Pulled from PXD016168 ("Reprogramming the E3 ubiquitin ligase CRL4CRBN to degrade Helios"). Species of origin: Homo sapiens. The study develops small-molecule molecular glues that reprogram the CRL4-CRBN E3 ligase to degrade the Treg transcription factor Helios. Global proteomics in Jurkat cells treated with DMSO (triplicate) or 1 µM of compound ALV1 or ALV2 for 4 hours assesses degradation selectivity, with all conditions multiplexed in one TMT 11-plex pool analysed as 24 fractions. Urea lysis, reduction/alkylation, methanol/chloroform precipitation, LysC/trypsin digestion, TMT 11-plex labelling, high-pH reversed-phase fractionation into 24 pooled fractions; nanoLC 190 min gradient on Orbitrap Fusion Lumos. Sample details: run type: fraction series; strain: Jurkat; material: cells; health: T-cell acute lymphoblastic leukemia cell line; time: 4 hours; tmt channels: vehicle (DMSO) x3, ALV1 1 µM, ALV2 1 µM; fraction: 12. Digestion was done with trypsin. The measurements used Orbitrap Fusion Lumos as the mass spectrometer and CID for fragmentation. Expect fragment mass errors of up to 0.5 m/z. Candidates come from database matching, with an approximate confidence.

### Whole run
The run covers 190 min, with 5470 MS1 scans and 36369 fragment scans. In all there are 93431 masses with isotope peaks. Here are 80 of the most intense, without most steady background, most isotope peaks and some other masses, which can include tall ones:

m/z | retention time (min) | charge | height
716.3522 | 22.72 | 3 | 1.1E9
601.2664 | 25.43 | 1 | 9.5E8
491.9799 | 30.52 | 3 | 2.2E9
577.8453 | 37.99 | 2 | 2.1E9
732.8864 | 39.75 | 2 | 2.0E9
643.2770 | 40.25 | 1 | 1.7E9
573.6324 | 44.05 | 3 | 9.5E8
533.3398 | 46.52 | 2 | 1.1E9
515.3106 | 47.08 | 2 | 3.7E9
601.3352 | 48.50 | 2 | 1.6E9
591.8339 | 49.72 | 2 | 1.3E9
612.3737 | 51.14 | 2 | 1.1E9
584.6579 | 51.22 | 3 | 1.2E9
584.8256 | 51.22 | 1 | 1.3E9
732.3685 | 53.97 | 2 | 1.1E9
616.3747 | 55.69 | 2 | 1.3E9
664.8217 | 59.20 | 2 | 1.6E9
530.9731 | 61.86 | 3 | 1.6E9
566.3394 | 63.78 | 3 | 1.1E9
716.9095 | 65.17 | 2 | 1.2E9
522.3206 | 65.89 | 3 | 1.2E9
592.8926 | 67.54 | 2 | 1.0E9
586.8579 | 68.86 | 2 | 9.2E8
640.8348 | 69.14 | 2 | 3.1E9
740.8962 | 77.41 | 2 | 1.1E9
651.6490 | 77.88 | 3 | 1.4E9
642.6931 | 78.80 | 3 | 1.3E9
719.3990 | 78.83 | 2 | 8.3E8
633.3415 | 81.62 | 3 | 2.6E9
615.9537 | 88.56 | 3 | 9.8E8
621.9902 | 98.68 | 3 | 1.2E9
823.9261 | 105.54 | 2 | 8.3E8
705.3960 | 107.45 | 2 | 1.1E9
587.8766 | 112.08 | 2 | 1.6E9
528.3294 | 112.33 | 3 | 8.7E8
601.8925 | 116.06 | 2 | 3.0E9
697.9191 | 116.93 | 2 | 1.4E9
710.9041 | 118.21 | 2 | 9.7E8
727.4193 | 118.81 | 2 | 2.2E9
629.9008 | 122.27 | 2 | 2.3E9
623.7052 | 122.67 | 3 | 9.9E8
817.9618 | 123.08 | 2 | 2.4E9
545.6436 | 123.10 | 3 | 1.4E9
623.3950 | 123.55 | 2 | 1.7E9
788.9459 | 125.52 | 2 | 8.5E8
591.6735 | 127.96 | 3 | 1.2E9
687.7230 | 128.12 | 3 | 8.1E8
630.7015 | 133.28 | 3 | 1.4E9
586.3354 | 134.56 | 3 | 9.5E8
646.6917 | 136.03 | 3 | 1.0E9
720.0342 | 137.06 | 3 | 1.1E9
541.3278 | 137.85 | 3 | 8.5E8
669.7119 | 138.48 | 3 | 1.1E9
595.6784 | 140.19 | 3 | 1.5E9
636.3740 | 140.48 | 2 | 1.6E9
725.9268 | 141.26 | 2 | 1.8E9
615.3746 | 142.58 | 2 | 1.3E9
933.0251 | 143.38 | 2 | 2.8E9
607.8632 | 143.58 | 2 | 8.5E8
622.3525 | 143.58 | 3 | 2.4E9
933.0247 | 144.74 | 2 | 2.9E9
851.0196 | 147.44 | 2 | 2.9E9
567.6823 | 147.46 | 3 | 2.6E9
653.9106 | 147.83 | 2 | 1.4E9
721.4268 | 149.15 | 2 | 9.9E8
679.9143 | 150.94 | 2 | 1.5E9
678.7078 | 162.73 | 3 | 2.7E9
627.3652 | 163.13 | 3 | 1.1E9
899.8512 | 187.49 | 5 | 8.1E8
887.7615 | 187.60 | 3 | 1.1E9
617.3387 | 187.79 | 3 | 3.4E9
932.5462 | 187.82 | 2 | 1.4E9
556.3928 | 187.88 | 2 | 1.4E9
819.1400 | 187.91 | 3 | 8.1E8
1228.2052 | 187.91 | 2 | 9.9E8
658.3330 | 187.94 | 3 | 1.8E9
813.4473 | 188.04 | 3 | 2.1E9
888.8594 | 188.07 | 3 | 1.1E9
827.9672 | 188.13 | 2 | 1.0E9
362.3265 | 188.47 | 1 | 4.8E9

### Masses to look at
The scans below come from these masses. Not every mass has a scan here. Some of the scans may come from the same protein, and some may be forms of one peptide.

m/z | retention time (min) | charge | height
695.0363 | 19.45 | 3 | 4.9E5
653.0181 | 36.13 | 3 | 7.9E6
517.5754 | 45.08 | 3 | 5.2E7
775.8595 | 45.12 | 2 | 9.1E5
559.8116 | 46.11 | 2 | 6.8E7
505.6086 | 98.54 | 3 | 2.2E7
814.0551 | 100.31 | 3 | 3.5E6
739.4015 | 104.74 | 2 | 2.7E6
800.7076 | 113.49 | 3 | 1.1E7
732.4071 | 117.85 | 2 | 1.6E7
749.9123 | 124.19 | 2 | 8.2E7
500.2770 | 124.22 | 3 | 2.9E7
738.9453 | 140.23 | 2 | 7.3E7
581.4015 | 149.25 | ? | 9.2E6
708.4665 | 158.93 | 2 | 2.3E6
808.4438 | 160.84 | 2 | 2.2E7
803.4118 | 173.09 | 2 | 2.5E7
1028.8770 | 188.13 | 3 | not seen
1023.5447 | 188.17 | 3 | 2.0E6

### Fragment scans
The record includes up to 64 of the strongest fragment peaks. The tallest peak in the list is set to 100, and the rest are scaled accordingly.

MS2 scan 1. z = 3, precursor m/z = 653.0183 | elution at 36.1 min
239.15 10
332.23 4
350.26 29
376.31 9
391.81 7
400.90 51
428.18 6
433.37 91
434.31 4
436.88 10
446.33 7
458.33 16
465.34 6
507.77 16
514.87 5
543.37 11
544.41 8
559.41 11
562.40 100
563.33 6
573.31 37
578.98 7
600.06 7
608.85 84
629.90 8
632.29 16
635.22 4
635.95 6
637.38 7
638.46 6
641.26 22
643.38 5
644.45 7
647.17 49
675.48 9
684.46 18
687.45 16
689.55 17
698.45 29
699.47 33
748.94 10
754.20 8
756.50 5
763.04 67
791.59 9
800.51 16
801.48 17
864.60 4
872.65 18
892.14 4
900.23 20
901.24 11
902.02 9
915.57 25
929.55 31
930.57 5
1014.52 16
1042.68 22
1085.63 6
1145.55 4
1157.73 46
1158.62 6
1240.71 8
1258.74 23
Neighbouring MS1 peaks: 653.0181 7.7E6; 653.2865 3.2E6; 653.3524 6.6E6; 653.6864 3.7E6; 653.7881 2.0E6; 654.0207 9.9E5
Putative IDs:
- (tmt)-SELQNAGIDTHEGK(tmt) [0.99]
Protein: Structural maintenance of chromosomes protein 1B (SMC1B, Q8NDV3)
Interpreted peaks: 350.26 = y4++ | 376.31 = y1 | 400.90 = y5++ | 433.37 = y2 | 434.31 = y2 isotope | 436.88 = b6++ | 446.33 = b2 | 458.33 = y6++ | 465.34 = b7++ | 514.87 = y7++ | 543.37 = y8++ | 559.41 = b3 | 562.40 = y3 | 563.33 = y3 isotope | 578.98 = y9++ | 629.90 = b10++ | 635.95 = y10++ | 647.17 = precursor-H2O+++ | 687.45 = b4 | 689.55 = b11-H2O++ | 698.45 = b11++ | 699.47 = y4 | 756.50 = y12++ | 763.04 = b12++ | 791.59 = b13++ | 800.51 = y5 | 801.48 = b5 | 872.65 = b6 | 915.57 = y6 | 929.55 = b7 | 930.57 = b7 isotope | 1042.68 = b8 | 1085.63 = y8 | 1157.73 = b9 | 1158.62 = b9 isotope | 1240.71 = b10-H2O | 1258.74 = b10

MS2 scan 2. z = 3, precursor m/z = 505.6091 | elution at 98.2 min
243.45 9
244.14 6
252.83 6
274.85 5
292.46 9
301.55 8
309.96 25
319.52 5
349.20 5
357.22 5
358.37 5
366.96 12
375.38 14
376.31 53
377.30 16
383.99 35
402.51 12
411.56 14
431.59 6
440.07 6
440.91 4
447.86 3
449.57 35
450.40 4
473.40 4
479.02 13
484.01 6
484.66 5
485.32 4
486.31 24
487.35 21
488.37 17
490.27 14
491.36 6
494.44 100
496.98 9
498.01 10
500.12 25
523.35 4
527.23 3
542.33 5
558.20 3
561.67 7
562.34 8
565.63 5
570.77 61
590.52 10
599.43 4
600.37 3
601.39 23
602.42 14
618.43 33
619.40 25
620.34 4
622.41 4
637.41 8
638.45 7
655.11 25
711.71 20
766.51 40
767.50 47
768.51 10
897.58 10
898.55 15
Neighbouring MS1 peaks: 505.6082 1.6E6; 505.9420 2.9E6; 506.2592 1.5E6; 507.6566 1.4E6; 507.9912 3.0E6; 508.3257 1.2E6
Putative IDs:
- (tmt)-LFM(ox)EMNQK(tmt) [0.99]
Protein: Serine/threonine-protein phosphatase 2A 56 kDa regulatory subunit delta isoform (PPP2R5D, Q14738) (or a close relative)
Interpreted peaks: 309.96 = y3++ | 358.37 = y1-H2O | 375.38 = y4++ | 376.31 = y1 | 377.30 = y1 isotope | 383.99 = b4++ | 449.57 = b5++ | 486.31 = y2-H2O | 490.27 = b2 | 491.36 = b2 isotope | 570.77 = b7++ | 601.39 = y3-NH3 | 618.43 = y3 | 637.41 = b3 | 766.51 = b4 | 897.58 = b5

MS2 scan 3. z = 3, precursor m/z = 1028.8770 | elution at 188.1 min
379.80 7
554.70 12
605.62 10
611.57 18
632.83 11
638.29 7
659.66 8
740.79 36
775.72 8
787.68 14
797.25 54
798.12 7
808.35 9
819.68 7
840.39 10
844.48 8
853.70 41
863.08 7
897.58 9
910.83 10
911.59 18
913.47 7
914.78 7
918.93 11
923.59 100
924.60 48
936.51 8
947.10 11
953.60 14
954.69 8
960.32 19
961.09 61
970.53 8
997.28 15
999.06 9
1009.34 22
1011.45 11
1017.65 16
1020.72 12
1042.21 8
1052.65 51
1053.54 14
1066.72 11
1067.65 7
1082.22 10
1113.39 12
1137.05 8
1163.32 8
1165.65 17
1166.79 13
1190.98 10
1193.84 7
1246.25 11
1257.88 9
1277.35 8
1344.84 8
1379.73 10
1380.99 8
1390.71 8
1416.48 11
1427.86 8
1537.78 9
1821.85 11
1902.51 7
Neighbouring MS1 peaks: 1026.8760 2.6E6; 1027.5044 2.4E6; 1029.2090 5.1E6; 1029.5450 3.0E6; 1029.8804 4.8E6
Putative IDs:
- (tmt)-EVM(ox)FLNELEEILDVIEPSEFSK(tmt) [0.90]
Protein: Serine/threonine-protein phosphatase 2A 56 kDa regulatory subunit delta isoform (PPP2R5D, Q14738)
Interpreted peaks: 605.62 = b3 | 611.57 = b8++ | 632.83 = y9++ | 740.79 = b10++ | 797.25 = b11++ | 844.48 = b12-H2O++ | 853.70 = b12++ | 910.83 = b13++ | 923.59 = y6 | 924.60 = y6 isotope | 1052.65 = y7 | 1165.65 = y8 | 1166.79 = y8 isotope | 1193.84 = a8 | 1379.73 = y10

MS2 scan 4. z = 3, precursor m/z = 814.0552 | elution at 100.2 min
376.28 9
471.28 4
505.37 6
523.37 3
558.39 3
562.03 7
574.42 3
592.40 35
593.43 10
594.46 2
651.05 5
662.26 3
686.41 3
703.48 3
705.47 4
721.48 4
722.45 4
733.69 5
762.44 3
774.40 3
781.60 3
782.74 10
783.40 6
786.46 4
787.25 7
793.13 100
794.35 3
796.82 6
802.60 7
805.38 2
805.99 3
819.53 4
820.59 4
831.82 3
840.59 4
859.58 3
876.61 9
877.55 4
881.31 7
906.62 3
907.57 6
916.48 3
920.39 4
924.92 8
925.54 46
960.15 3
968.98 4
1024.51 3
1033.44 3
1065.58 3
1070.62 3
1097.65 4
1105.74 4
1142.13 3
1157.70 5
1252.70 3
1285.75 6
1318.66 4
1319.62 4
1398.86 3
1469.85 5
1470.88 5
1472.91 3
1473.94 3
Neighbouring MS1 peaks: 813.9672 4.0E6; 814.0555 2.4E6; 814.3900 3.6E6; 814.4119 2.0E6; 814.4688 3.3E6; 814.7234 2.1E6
Putative IDs:
- ENDENC(cam)GPTTTVFVGNISEK(tmt) [0.99]
Protein: RNA-binding protein 25 (RBM25, P49756)
Interpreted peaks: 376.28 = y1 | 505.37 = y2 | 592.40 = y3 | 593.43 = y3 isotope | 705.47 = y4 | 782.74 = b14++ | 819.53 = y5 | 876.61 = y6 | 877.55 = y6 isotope | 1318.66 = b12

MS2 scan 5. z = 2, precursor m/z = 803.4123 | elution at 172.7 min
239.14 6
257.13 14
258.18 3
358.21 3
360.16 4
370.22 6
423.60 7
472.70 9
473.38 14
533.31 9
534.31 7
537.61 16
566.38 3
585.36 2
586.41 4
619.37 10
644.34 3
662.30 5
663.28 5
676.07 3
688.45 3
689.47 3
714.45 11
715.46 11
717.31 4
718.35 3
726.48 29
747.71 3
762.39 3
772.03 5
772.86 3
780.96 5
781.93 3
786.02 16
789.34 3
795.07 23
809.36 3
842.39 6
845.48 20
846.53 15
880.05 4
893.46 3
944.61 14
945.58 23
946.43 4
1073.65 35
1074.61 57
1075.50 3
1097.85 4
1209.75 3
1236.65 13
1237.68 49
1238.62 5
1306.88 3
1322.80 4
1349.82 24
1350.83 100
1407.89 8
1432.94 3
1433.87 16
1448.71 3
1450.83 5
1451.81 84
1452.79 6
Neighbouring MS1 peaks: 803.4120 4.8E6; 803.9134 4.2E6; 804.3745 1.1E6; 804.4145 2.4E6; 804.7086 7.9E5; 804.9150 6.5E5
Putative IDs:
- (tmt)-AGLNEMVEYITH [0.99]
Protein: Serine/threonine-protein phosphatase 2A 56 kDa regulatory subunit delta isoform (PPP2R5D, Q14738)
Interpreted peaks: 239.14 = y2-H2O | 257.13 = y2 | 358.21 = b2 | 370.22 = y3 | 533.31 = y4 | 585.36 = b4 | 662.30 = y5 | 714.45 = b5 | 845.48 = b6 | 944.61 = b7 | 1073.65 = b8 | 1236.65 = b9 | 1349.82 = b10 | 1433.87 = b11-NH3 | 1450.83 = b11

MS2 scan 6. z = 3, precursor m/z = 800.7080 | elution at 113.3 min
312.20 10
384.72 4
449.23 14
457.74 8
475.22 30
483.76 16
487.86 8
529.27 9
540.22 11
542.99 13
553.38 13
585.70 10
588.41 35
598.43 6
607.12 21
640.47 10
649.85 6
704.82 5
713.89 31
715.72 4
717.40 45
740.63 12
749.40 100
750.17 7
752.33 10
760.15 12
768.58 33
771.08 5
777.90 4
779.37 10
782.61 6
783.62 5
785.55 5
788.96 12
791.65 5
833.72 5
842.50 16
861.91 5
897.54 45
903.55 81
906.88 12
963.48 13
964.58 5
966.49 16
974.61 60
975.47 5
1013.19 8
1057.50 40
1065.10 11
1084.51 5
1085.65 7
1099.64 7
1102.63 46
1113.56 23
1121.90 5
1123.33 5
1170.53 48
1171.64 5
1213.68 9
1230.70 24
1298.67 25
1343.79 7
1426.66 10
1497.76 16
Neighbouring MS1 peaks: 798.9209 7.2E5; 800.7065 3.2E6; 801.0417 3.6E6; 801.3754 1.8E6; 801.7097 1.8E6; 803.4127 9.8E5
Putative IDs:
- (tmt)-YC(cam)SQEC(cam)LQQAWELYHR [0.99]
Protein: Protein-lysine N-methyltransferase SMYD4 (SMYD4, Q8IYR2)
Interpreted peaks: 312.20 = y2 | 475.22 = y3 | 487.86 = y7++ | 529.27 = b6++ | 542.99 = y8-H2O++ | 553.38 = b2 | 588.41 = y4 | 607.12 = y9-H2O++ | 640.47 = b3 | 649.85 = b8++ | 704.82 = b9-H2O++ | 713.89 = b9++ | 717.40 = y5 | 740.63 = b10-H2O++ | 749.40 = b10++ | 752.33 = y11++ | 768.58 = b4 | 842.50 = b11++ | 897.54 = b5 | 903.55 = y6 | 906.88 = b12++ | 963.48 = b13++ | 974.61 = y7 | 975.47 = y7 isotope | 1057.50 = b6 | 1085.65 = y8-NH3 | 1102.63 = y8 | 1113.56 = b15++ | 1170.53 = b7 | 1171.64 = b7 isotope | 1213.68 = y9-NH3 | 1230.70 = y9 | 1298.67 = b8 | 1343.79 = y10 | 1426.66 = b9 | 1497.76 = b10

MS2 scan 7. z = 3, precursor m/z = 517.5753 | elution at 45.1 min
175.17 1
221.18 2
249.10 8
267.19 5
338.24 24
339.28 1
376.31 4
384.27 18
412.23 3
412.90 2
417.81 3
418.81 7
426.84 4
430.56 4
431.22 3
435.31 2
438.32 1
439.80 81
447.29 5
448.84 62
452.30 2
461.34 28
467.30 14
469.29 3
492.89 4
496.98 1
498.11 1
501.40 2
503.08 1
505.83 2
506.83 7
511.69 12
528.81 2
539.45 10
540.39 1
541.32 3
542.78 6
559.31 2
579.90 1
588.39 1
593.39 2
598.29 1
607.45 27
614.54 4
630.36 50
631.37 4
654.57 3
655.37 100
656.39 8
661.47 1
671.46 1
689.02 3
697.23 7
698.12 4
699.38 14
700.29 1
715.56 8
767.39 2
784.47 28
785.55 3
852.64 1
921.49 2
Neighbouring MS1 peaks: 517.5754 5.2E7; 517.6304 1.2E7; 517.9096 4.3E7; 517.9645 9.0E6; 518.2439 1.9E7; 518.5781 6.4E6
Putative IDs:
- (tmt)-YFDEHYEYR [0.99]
Protein: Cyclin-dependent kinases regulatory subunit 2 (CKS2, P33552)
Interpreted peaks: 338.24 = y2 | 384.27 = y5++ | 439.80 = y6-H2O++ | 448.84 = y6++ | 461.34 = b5++ | 467.30 = y3 | 511.69 = precursor-H2O+++ | 542.78 = b6++ | 607.45 = b7++ | 630.36 = y4 | 631.37 = y4 isotope | 655.37 = b3 | 656.39 = b3 isotope | 689.02 = b8++ | 767.39 = y5 | 784.47 = b4 | 785.55 = b4 isotope | 921.49 = b5

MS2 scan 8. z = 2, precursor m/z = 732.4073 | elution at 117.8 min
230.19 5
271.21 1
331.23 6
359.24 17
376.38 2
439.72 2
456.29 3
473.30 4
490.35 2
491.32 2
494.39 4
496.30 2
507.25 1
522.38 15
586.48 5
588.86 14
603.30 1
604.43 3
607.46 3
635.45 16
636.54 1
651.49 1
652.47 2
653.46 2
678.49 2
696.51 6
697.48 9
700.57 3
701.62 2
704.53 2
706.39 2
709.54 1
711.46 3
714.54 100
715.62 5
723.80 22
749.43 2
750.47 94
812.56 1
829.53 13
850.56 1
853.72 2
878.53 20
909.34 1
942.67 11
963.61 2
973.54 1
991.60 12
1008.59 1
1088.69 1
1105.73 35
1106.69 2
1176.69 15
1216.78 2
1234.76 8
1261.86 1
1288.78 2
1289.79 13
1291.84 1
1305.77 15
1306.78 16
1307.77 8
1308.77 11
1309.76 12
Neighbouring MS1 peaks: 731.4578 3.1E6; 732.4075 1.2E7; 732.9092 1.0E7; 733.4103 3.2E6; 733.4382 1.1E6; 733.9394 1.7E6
Putative IDs:
- (tmt)-EYLDQLNALR [0.99]
Protein: Coiled-coil domain-containing protein 88B (CCDC88B, A6NC98)
Interpreted peaks: 331.23 = a1 | 359.24 = y3 or b1 | 456.29 = y4-NH3 | 473.30 = y4 | 494.39 = a2 | 522.38 = b2 | 586.48 = y5 | 607.46 = a3 | 635.45 = b3 | 636.54 = b3 isotope | 696.51 = y6-H2O | 697.48 = y6-NH3 | 714.54 = y6 | 715.62 = y6 isotope | 723.80 = precursor-H2O++ | 750.47 = b4 | 829.53 = y7 | 878.53 = b5 | 942.67 = y8 | 991.60 = b6 | 1105.73 = y9 | 1106.69 = y9 isotope | 1176.69 = b8 | 1289.79 = b9

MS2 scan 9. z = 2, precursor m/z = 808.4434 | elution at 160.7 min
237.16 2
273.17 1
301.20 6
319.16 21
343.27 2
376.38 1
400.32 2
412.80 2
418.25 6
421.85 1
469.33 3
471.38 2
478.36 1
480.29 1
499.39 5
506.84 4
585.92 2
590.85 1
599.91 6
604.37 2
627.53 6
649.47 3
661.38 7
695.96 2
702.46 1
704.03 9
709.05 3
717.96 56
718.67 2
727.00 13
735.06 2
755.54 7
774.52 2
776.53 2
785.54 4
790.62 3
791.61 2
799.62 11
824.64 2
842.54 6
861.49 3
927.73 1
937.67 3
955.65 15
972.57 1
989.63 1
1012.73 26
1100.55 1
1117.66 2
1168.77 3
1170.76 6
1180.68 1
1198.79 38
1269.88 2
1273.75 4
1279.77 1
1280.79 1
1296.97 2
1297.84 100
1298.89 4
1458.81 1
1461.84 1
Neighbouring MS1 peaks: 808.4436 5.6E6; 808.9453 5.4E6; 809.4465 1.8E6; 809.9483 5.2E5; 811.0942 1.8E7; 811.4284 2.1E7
Putative IDs:
- (tmt)-LGVQQSLGWVHY [0.99]
Protein: Cyclin-dependent kinases regulatory subunit 2 (CKS2, P33552)
Interpreted peaks: 301.20 = y2-H2O | 319.16 = y2 | 343.27 = b1 | 400.32 = b2 | 418.25 = y3 | 471.38 = a3 | 499.39 = b3 | 604.37 = y4 | 627.53 = b4 | 661.38 = y5 | 717.96 = b11++ | 755.54 = b5 | 774.52 = y6 | 799.62 = precursor-H2O++ | 824.64 = b6-H2O | 842.54 = b6 | 861.49 = y7 | 937.67 = b7-H2O | 955.65 = b7 | 1012.73 = b8 | 1170.76 = a9 | 1198.79 = b9 | 1269.88 = a10 | 1273.75 = y11 | 1279.77 = b10-H2O | 1297.84 = b10 | 1298.89 = b10 isotope

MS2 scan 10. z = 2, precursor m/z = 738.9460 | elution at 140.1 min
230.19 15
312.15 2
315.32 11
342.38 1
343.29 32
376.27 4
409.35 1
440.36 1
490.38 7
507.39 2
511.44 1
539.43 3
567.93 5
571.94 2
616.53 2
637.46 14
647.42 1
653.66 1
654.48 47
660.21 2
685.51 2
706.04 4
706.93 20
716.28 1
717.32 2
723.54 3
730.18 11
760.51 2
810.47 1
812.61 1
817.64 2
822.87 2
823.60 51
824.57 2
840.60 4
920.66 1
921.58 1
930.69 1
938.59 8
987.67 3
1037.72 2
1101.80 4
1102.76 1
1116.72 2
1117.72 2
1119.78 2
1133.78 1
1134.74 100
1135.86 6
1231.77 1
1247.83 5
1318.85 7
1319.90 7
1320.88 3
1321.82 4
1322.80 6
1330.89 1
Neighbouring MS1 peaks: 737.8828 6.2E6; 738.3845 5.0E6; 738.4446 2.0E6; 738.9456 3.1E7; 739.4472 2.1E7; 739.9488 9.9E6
Putative IDs:
- (tmt)-LPVDSVFNK(tmt) [0.99]
Protein: RNA-binding protein 25 (RBM25, P49756)
Interpreted peaks: 315.32 = a1 | 343.29 = b1 | 376.27 = y1 | 490.38 = y2 | 539.43 = b3 | 567.93 = y8++ | 637.46 = y3 | 654.48 = b4 | 723.54 = b5-H2O | 730.18 = precursor-H2O++ | 823.60 = y5 | 824.57 = y5 isotope | 840.60 = b6 | 938.59 = y6 | 987.67 = b7 | 1101.80 = b8 | 1102.76 = b8 isotope | 1117.72 = y8-NH3 | 1134.74 = y8 | 1135.86 = y8 isotope

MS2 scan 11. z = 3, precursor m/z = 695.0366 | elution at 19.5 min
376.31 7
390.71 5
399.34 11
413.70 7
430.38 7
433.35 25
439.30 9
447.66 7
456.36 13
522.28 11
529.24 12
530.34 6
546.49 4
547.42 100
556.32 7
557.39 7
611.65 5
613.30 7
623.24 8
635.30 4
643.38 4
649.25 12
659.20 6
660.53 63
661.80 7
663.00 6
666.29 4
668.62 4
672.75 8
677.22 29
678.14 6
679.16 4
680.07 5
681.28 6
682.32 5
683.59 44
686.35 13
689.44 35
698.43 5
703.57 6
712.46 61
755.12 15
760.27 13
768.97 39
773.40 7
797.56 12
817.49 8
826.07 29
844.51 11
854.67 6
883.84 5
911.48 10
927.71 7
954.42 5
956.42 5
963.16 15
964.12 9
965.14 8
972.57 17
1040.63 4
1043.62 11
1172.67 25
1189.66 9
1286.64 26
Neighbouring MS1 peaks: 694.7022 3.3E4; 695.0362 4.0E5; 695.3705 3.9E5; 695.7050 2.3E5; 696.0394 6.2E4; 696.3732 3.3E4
Putative IDs:
- (tmt)-AQQESAQAENHLNGK(tmt) [0.99]
Protein: Intraflagellar transport protein 43 homolog (IFT43, Q96FT9)
Interpreted peaks: 376.31 = y1 | 399.34 = y5++ | 433.35 = y2 | 456.36 = y6++ | 522.28 = b8++ | 547.42 = y3 | 556.32 = y8++ | 660.53 = y4 | 686.35 = b4 | 689.44 = precursor-H2O+++ | 712.46 = b11++ | 755.12 = y12-H2O++ | 768.97 = b12++ | 773.40 = b5 | 797.56 = y5 | 826.07 = b13++ | 844.51 = b6 | 854.67 = b14++ | 911.48 = y6 | 972.57 = b7 | 1040.63 = y7 | 1043.62 = b8 | 1172.67 = b9 | 1286.64 = b10

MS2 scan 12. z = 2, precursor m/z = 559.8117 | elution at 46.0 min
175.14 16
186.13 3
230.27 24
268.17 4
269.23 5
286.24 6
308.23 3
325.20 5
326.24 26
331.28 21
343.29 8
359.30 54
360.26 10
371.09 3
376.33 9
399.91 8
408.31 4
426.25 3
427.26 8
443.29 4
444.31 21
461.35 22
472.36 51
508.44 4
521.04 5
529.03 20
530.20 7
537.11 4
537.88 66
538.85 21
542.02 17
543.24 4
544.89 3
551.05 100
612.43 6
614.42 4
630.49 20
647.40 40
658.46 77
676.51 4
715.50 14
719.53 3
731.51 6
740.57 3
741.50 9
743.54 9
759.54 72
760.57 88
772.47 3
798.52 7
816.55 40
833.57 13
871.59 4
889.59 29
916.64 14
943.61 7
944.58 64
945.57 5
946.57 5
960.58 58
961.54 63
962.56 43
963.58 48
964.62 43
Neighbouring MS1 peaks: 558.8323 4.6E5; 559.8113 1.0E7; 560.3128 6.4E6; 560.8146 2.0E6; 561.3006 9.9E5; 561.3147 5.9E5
Putative IDs:
- (tmt)-ELWTGQR [0.99]
Protein: Armadillo repeat-containing protein 6 (ARMC6, Q6NXE6)
Interpreted peaks: 175.14 = y1 | 286.24 = y2-NH3 | 331.28 = a1 | 343.29 = y3-NH3 | 359.30 = b1 | 360.26 = y3 | 443.29 = y4-H2O | 444.31 = a2 or y4-NH3 | 461.35 = y4 | 472.36 = b2 | 551.05 = precursor-H2O++ | 630.49 = a3 | 647.40 = y5 | 658.46 = b3 | 731.51 = a4 | 741.50 = b4-H2O | 743.54 = y6-NH3 | 759.54 = b4 | 760.57 = y6 | 798.52 = b5-H2O | 816.55 = b5 | 944.58 = b6 | 945.57 = b6 isotope

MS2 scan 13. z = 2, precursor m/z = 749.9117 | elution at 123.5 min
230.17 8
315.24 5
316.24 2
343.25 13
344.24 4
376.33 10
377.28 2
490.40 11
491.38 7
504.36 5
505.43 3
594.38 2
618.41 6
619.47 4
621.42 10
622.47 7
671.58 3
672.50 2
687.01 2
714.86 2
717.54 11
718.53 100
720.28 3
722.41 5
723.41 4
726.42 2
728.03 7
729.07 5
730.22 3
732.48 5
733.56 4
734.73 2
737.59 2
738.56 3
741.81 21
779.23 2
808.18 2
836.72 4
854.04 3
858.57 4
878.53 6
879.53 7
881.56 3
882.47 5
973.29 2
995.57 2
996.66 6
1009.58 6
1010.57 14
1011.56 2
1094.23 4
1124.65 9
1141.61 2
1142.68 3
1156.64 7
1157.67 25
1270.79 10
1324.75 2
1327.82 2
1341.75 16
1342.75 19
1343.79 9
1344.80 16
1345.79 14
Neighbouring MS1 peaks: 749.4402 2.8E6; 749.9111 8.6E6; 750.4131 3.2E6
Compared with scan 2, the neutral mass is about 16.00 Da lighter. The peaks in common include scan 2's b2, y1 and y3. Moved by the same mass: that scan's b3 to 621.42, b5 to 881.56.
Putative IDs:
- (tmt)-LFMEMNQK(tmt) [0.98]
Protein: Serine/threonine-protein phosphatase 2A 56 kDa regulatory subunit delta isoform (PPP2R5D, Q14738) (or a close relative)
Interpreted peaks: 315.24 = a1 | 343.25 = b1 | 376.33 = y1 | 377.28 = y1 isotope | 490.40 = b2 | 504.36 = y2 | 618.41 = y3 | 621.42 = b3 | 722.41 = a4 | 741.81 = precursor-NH3++ | 878.53 = y5 | 881.56 = b5 | 995.57 = b6 | 1009.58 = y6 | 1156.64 = y7

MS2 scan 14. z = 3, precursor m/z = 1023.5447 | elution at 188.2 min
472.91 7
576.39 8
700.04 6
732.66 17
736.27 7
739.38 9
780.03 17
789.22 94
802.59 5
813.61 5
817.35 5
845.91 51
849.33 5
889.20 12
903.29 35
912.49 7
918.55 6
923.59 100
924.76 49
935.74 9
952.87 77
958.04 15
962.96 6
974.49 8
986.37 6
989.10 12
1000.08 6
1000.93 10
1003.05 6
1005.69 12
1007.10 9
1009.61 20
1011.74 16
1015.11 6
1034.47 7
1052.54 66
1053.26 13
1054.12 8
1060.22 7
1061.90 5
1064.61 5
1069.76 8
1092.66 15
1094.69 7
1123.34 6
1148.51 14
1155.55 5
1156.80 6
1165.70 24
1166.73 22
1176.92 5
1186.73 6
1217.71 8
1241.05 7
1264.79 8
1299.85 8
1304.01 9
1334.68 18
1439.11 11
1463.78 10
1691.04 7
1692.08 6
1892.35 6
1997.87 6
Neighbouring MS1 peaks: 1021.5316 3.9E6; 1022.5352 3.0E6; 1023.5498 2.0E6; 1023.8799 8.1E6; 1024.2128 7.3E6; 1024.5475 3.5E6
Compared with scan 3, this peptide measures about 16.00 Da lighter. The peaks in common include that scan's y6, y7 and y8. Moved by the same mass, divided by the ion's charge: that scan's b10++ to 732.66, b11++ to 789.22, b12++ to 845.91, b13++ to 903.29.
Putative IDs:
- (tmt)-EVMFLNELEEILDVIEPSEFSK(tmt) [0.99]
Protein: Serine/threonine-protein phosphatase 2A 56 kDa regulatory subunit delta isoform (PPP2R5D, Q14738)
Interpreted peaks: 732.66 = b10++ | 739.38 = y4 | 780.03 = b11-H2O++ | 789.22 = b11++ | 845.91 = b12++ | 903.29 = b13++ | 923.59 = y6 | 924.76 = y6 isotope | 952.87 = b14++ | 989.10 = y15++ | 1000.08 = b15-H2O++ | 1052.54 = y7 | 1092.66 = b7 | 1156.80 = b18-H2O++ | 1165.70 = y8 | 1241.05 = y19++ | 1264.79 = y9 | 1304.01 = b20++ | 1334.68 = b9 | 1463.78 = b10

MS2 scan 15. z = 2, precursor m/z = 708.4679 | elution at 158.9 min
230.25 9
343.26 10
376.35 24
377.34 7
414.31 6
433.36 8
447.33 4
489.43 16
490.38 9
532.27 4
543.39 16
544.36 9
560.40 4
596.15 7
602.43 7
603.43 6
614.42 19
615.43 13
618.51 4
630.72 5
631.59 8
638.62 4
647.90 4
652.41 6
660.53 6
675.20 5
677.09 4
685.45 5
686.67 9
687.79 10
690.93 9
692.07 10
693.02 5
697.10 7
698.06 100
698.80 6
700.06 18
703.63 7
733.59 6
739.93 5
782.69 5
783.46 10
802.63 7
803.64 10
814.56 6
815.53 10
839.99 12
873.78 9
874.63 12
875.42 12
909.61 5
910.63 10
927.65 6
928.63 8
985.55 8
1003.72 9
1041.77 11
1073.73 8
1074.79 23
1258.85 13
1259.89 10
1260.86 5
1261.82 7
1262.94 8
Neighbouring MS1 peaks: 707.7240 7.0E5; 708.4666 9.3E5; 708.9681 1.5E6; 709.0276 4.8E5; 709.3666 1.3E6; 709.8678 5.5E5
Putative IDs:
- (tmt)-IAEAVTLIK(tmt) [0.99]
Protein: Zinc finger BED domain-containing protein 5 (ZBED5, Q49AG3)
Interpreted peaks: 343.26 = b1 | 376.35 = y1 | 377.34 = y1 isotope | 414.31 = b2 | 489.43 = y2 | 543.39 = b3 | 602.43 = y3 | 614.42 = b4 | 703.63 = y4 | 802.63 = y5 | 814.56 = b6 | 873.78 = y6 | 909.61 = b7-H2O | 927.65 = b7 | 1073.73 = y8

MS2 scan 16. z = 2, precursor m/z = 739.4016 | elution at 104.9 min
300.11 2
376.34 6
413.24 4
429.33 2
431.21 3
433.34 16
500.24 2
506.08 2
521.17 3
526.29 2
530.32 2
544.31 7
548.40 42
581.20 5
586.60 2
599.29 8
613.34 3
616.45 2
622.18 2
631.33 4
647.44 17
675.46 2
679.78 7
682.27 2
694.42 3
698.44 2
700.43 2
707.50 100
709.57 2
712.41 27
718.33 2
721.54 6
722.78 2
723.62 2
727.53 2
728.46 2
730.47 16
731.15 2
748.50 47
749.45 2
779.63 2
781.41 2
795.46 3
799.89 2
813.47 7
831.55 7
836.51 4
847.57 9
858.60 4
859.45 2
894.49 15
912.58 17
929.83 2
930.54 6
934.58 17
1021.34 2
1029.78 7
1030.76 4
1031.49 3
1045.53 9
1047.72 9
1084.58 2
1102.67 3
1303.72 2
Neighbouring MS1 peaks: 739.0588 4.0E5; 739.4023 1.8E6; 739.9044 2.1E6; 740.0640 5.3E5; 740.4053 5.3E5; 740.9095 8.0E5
Putative IDs:
- DDSILSVTVDGK(tmt) [0.99]
Protein: Cleavage and polyadenylation specificity factor subunit 3 (CPSF3, Q9UKF6)
Interpreted peaks: 300.11 = b3-H2O | 376.34 = y1 | 413.24 = b4-H2O | 431.21 = b4 | 433.34 = y2 | 526.29 = b5-H2O | 544.31 = b5 | 548.40 = y3 | 613.34 = b6-H2O | 631.33 = b6 | 647.44 = y4 | 712.41 = b7-H2O | 748.50 = y5 | 749.45 = y5 isotope | 813.47 = b8-H2O | 831.55 = b8 | 847.57 = y6 | 912.58 = b9-H2O | 930.54 = b9 | 934.58 = y7 | 1029.78 = y8-H2O | 1030.76 = y8-H2O isotope | 1045.53 = b10 | 1047.72 = y8 | 1084.58 = b11-H2O | 1102.67 = b11

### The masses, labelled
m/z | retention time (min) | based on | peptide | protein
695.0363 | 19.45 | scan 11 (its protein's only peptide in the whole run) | (tmt)-AQQESAQAENHLNGK(tmt) | IFT43 (rests on one peptide)
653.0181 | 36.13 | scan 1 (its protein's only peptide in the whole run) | (tmt)-SELQNAGIDTHEGK(tmt) | SMC1B (rests on one peptide)
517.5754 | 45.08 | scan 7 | (tmt)-YFDEHYEYR | CKS2
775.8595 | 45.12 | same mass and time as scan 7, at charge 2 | (tmt)-YFDEHYEYR | CKS2
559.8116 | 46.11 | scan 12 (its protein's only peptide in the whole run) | (tmt)-ELWTGQR | ARMC6 (rests on one peptide)
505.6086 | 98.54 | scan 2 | (tmt)-LFM(ox)EMNQK(tmt) | PPP2R5D (or a close relative)
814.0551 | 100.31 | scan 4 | ENDENC(cam)GPTTTVFVGNISEK(tmt) | RBM25
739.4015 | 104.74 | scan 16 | DDSILSVTVDGK(tmt) | CPSF3
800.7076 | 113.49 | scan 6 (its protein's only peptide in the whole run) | (tmt)-YC(cam)SQEC(cam)LQQAWELYHR | SMYD4 (rests on one peptide)
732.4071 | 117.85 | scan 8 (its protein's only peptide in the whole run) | (tmt)-EYLDQLNALR | CCDC88B (rests on one peptide)
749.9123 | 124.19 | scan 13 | (tmt)-LFMEMNQK(tmt) | PPP2R5D (or a close relative)
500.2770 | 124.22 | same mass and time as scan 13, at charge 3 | (tmt)-LFMEMNQK(tmt) | PPP2R5D (or a close relative)
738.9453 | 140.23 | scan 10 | (tmt)-LPVDSVFNK(tmt) | RBM25
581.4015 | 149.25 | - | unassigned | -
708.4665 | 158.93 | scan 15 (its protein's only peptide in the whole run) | (tmt)-IAEAVTLIK(tmt) | ZBED5 (rests on one peptide)
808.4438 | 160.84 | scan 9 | (tmt)-LGVQQSLGWVHY | CKS2
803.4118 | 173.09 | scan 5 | (tmt)-AGLNEMVEYITH | PPP2R5D
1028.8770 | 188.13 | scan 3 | (tmt)-EVM(ox)FLNELEEILDVIEPSEFSK(tmt) | PPP2R5D
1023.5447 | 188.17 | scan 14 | (tmt)-EVMFLNELEEILDVIEPSEFSK(tmt) | PPP2R5D

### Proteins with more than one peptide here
- Scans 2, 3, 5, 13 and 14: 3 peptides of Serine/threonine-protein phosphatase 2A 56 kDa regulatory subunit delta isoform (PPP2R5D, Q14738). These scans cover residues 147-158, 377-398 and 472-479 of its 602 residues. 1 of the peptides could also come from a close relative.
- Scans 4 and 10: 2 peptides of RNA-binding protein 25 (RBM25, P49756). These scans cover residues 78-97 and 689-697 of its 843 residues.
- Scans 7 and 9: 2 peptides of Cyclin-dependent kinases regulatory subunit 2 (CKS2, P33552). These scans cover residues 12-20 and 46-57 of its 79 residues.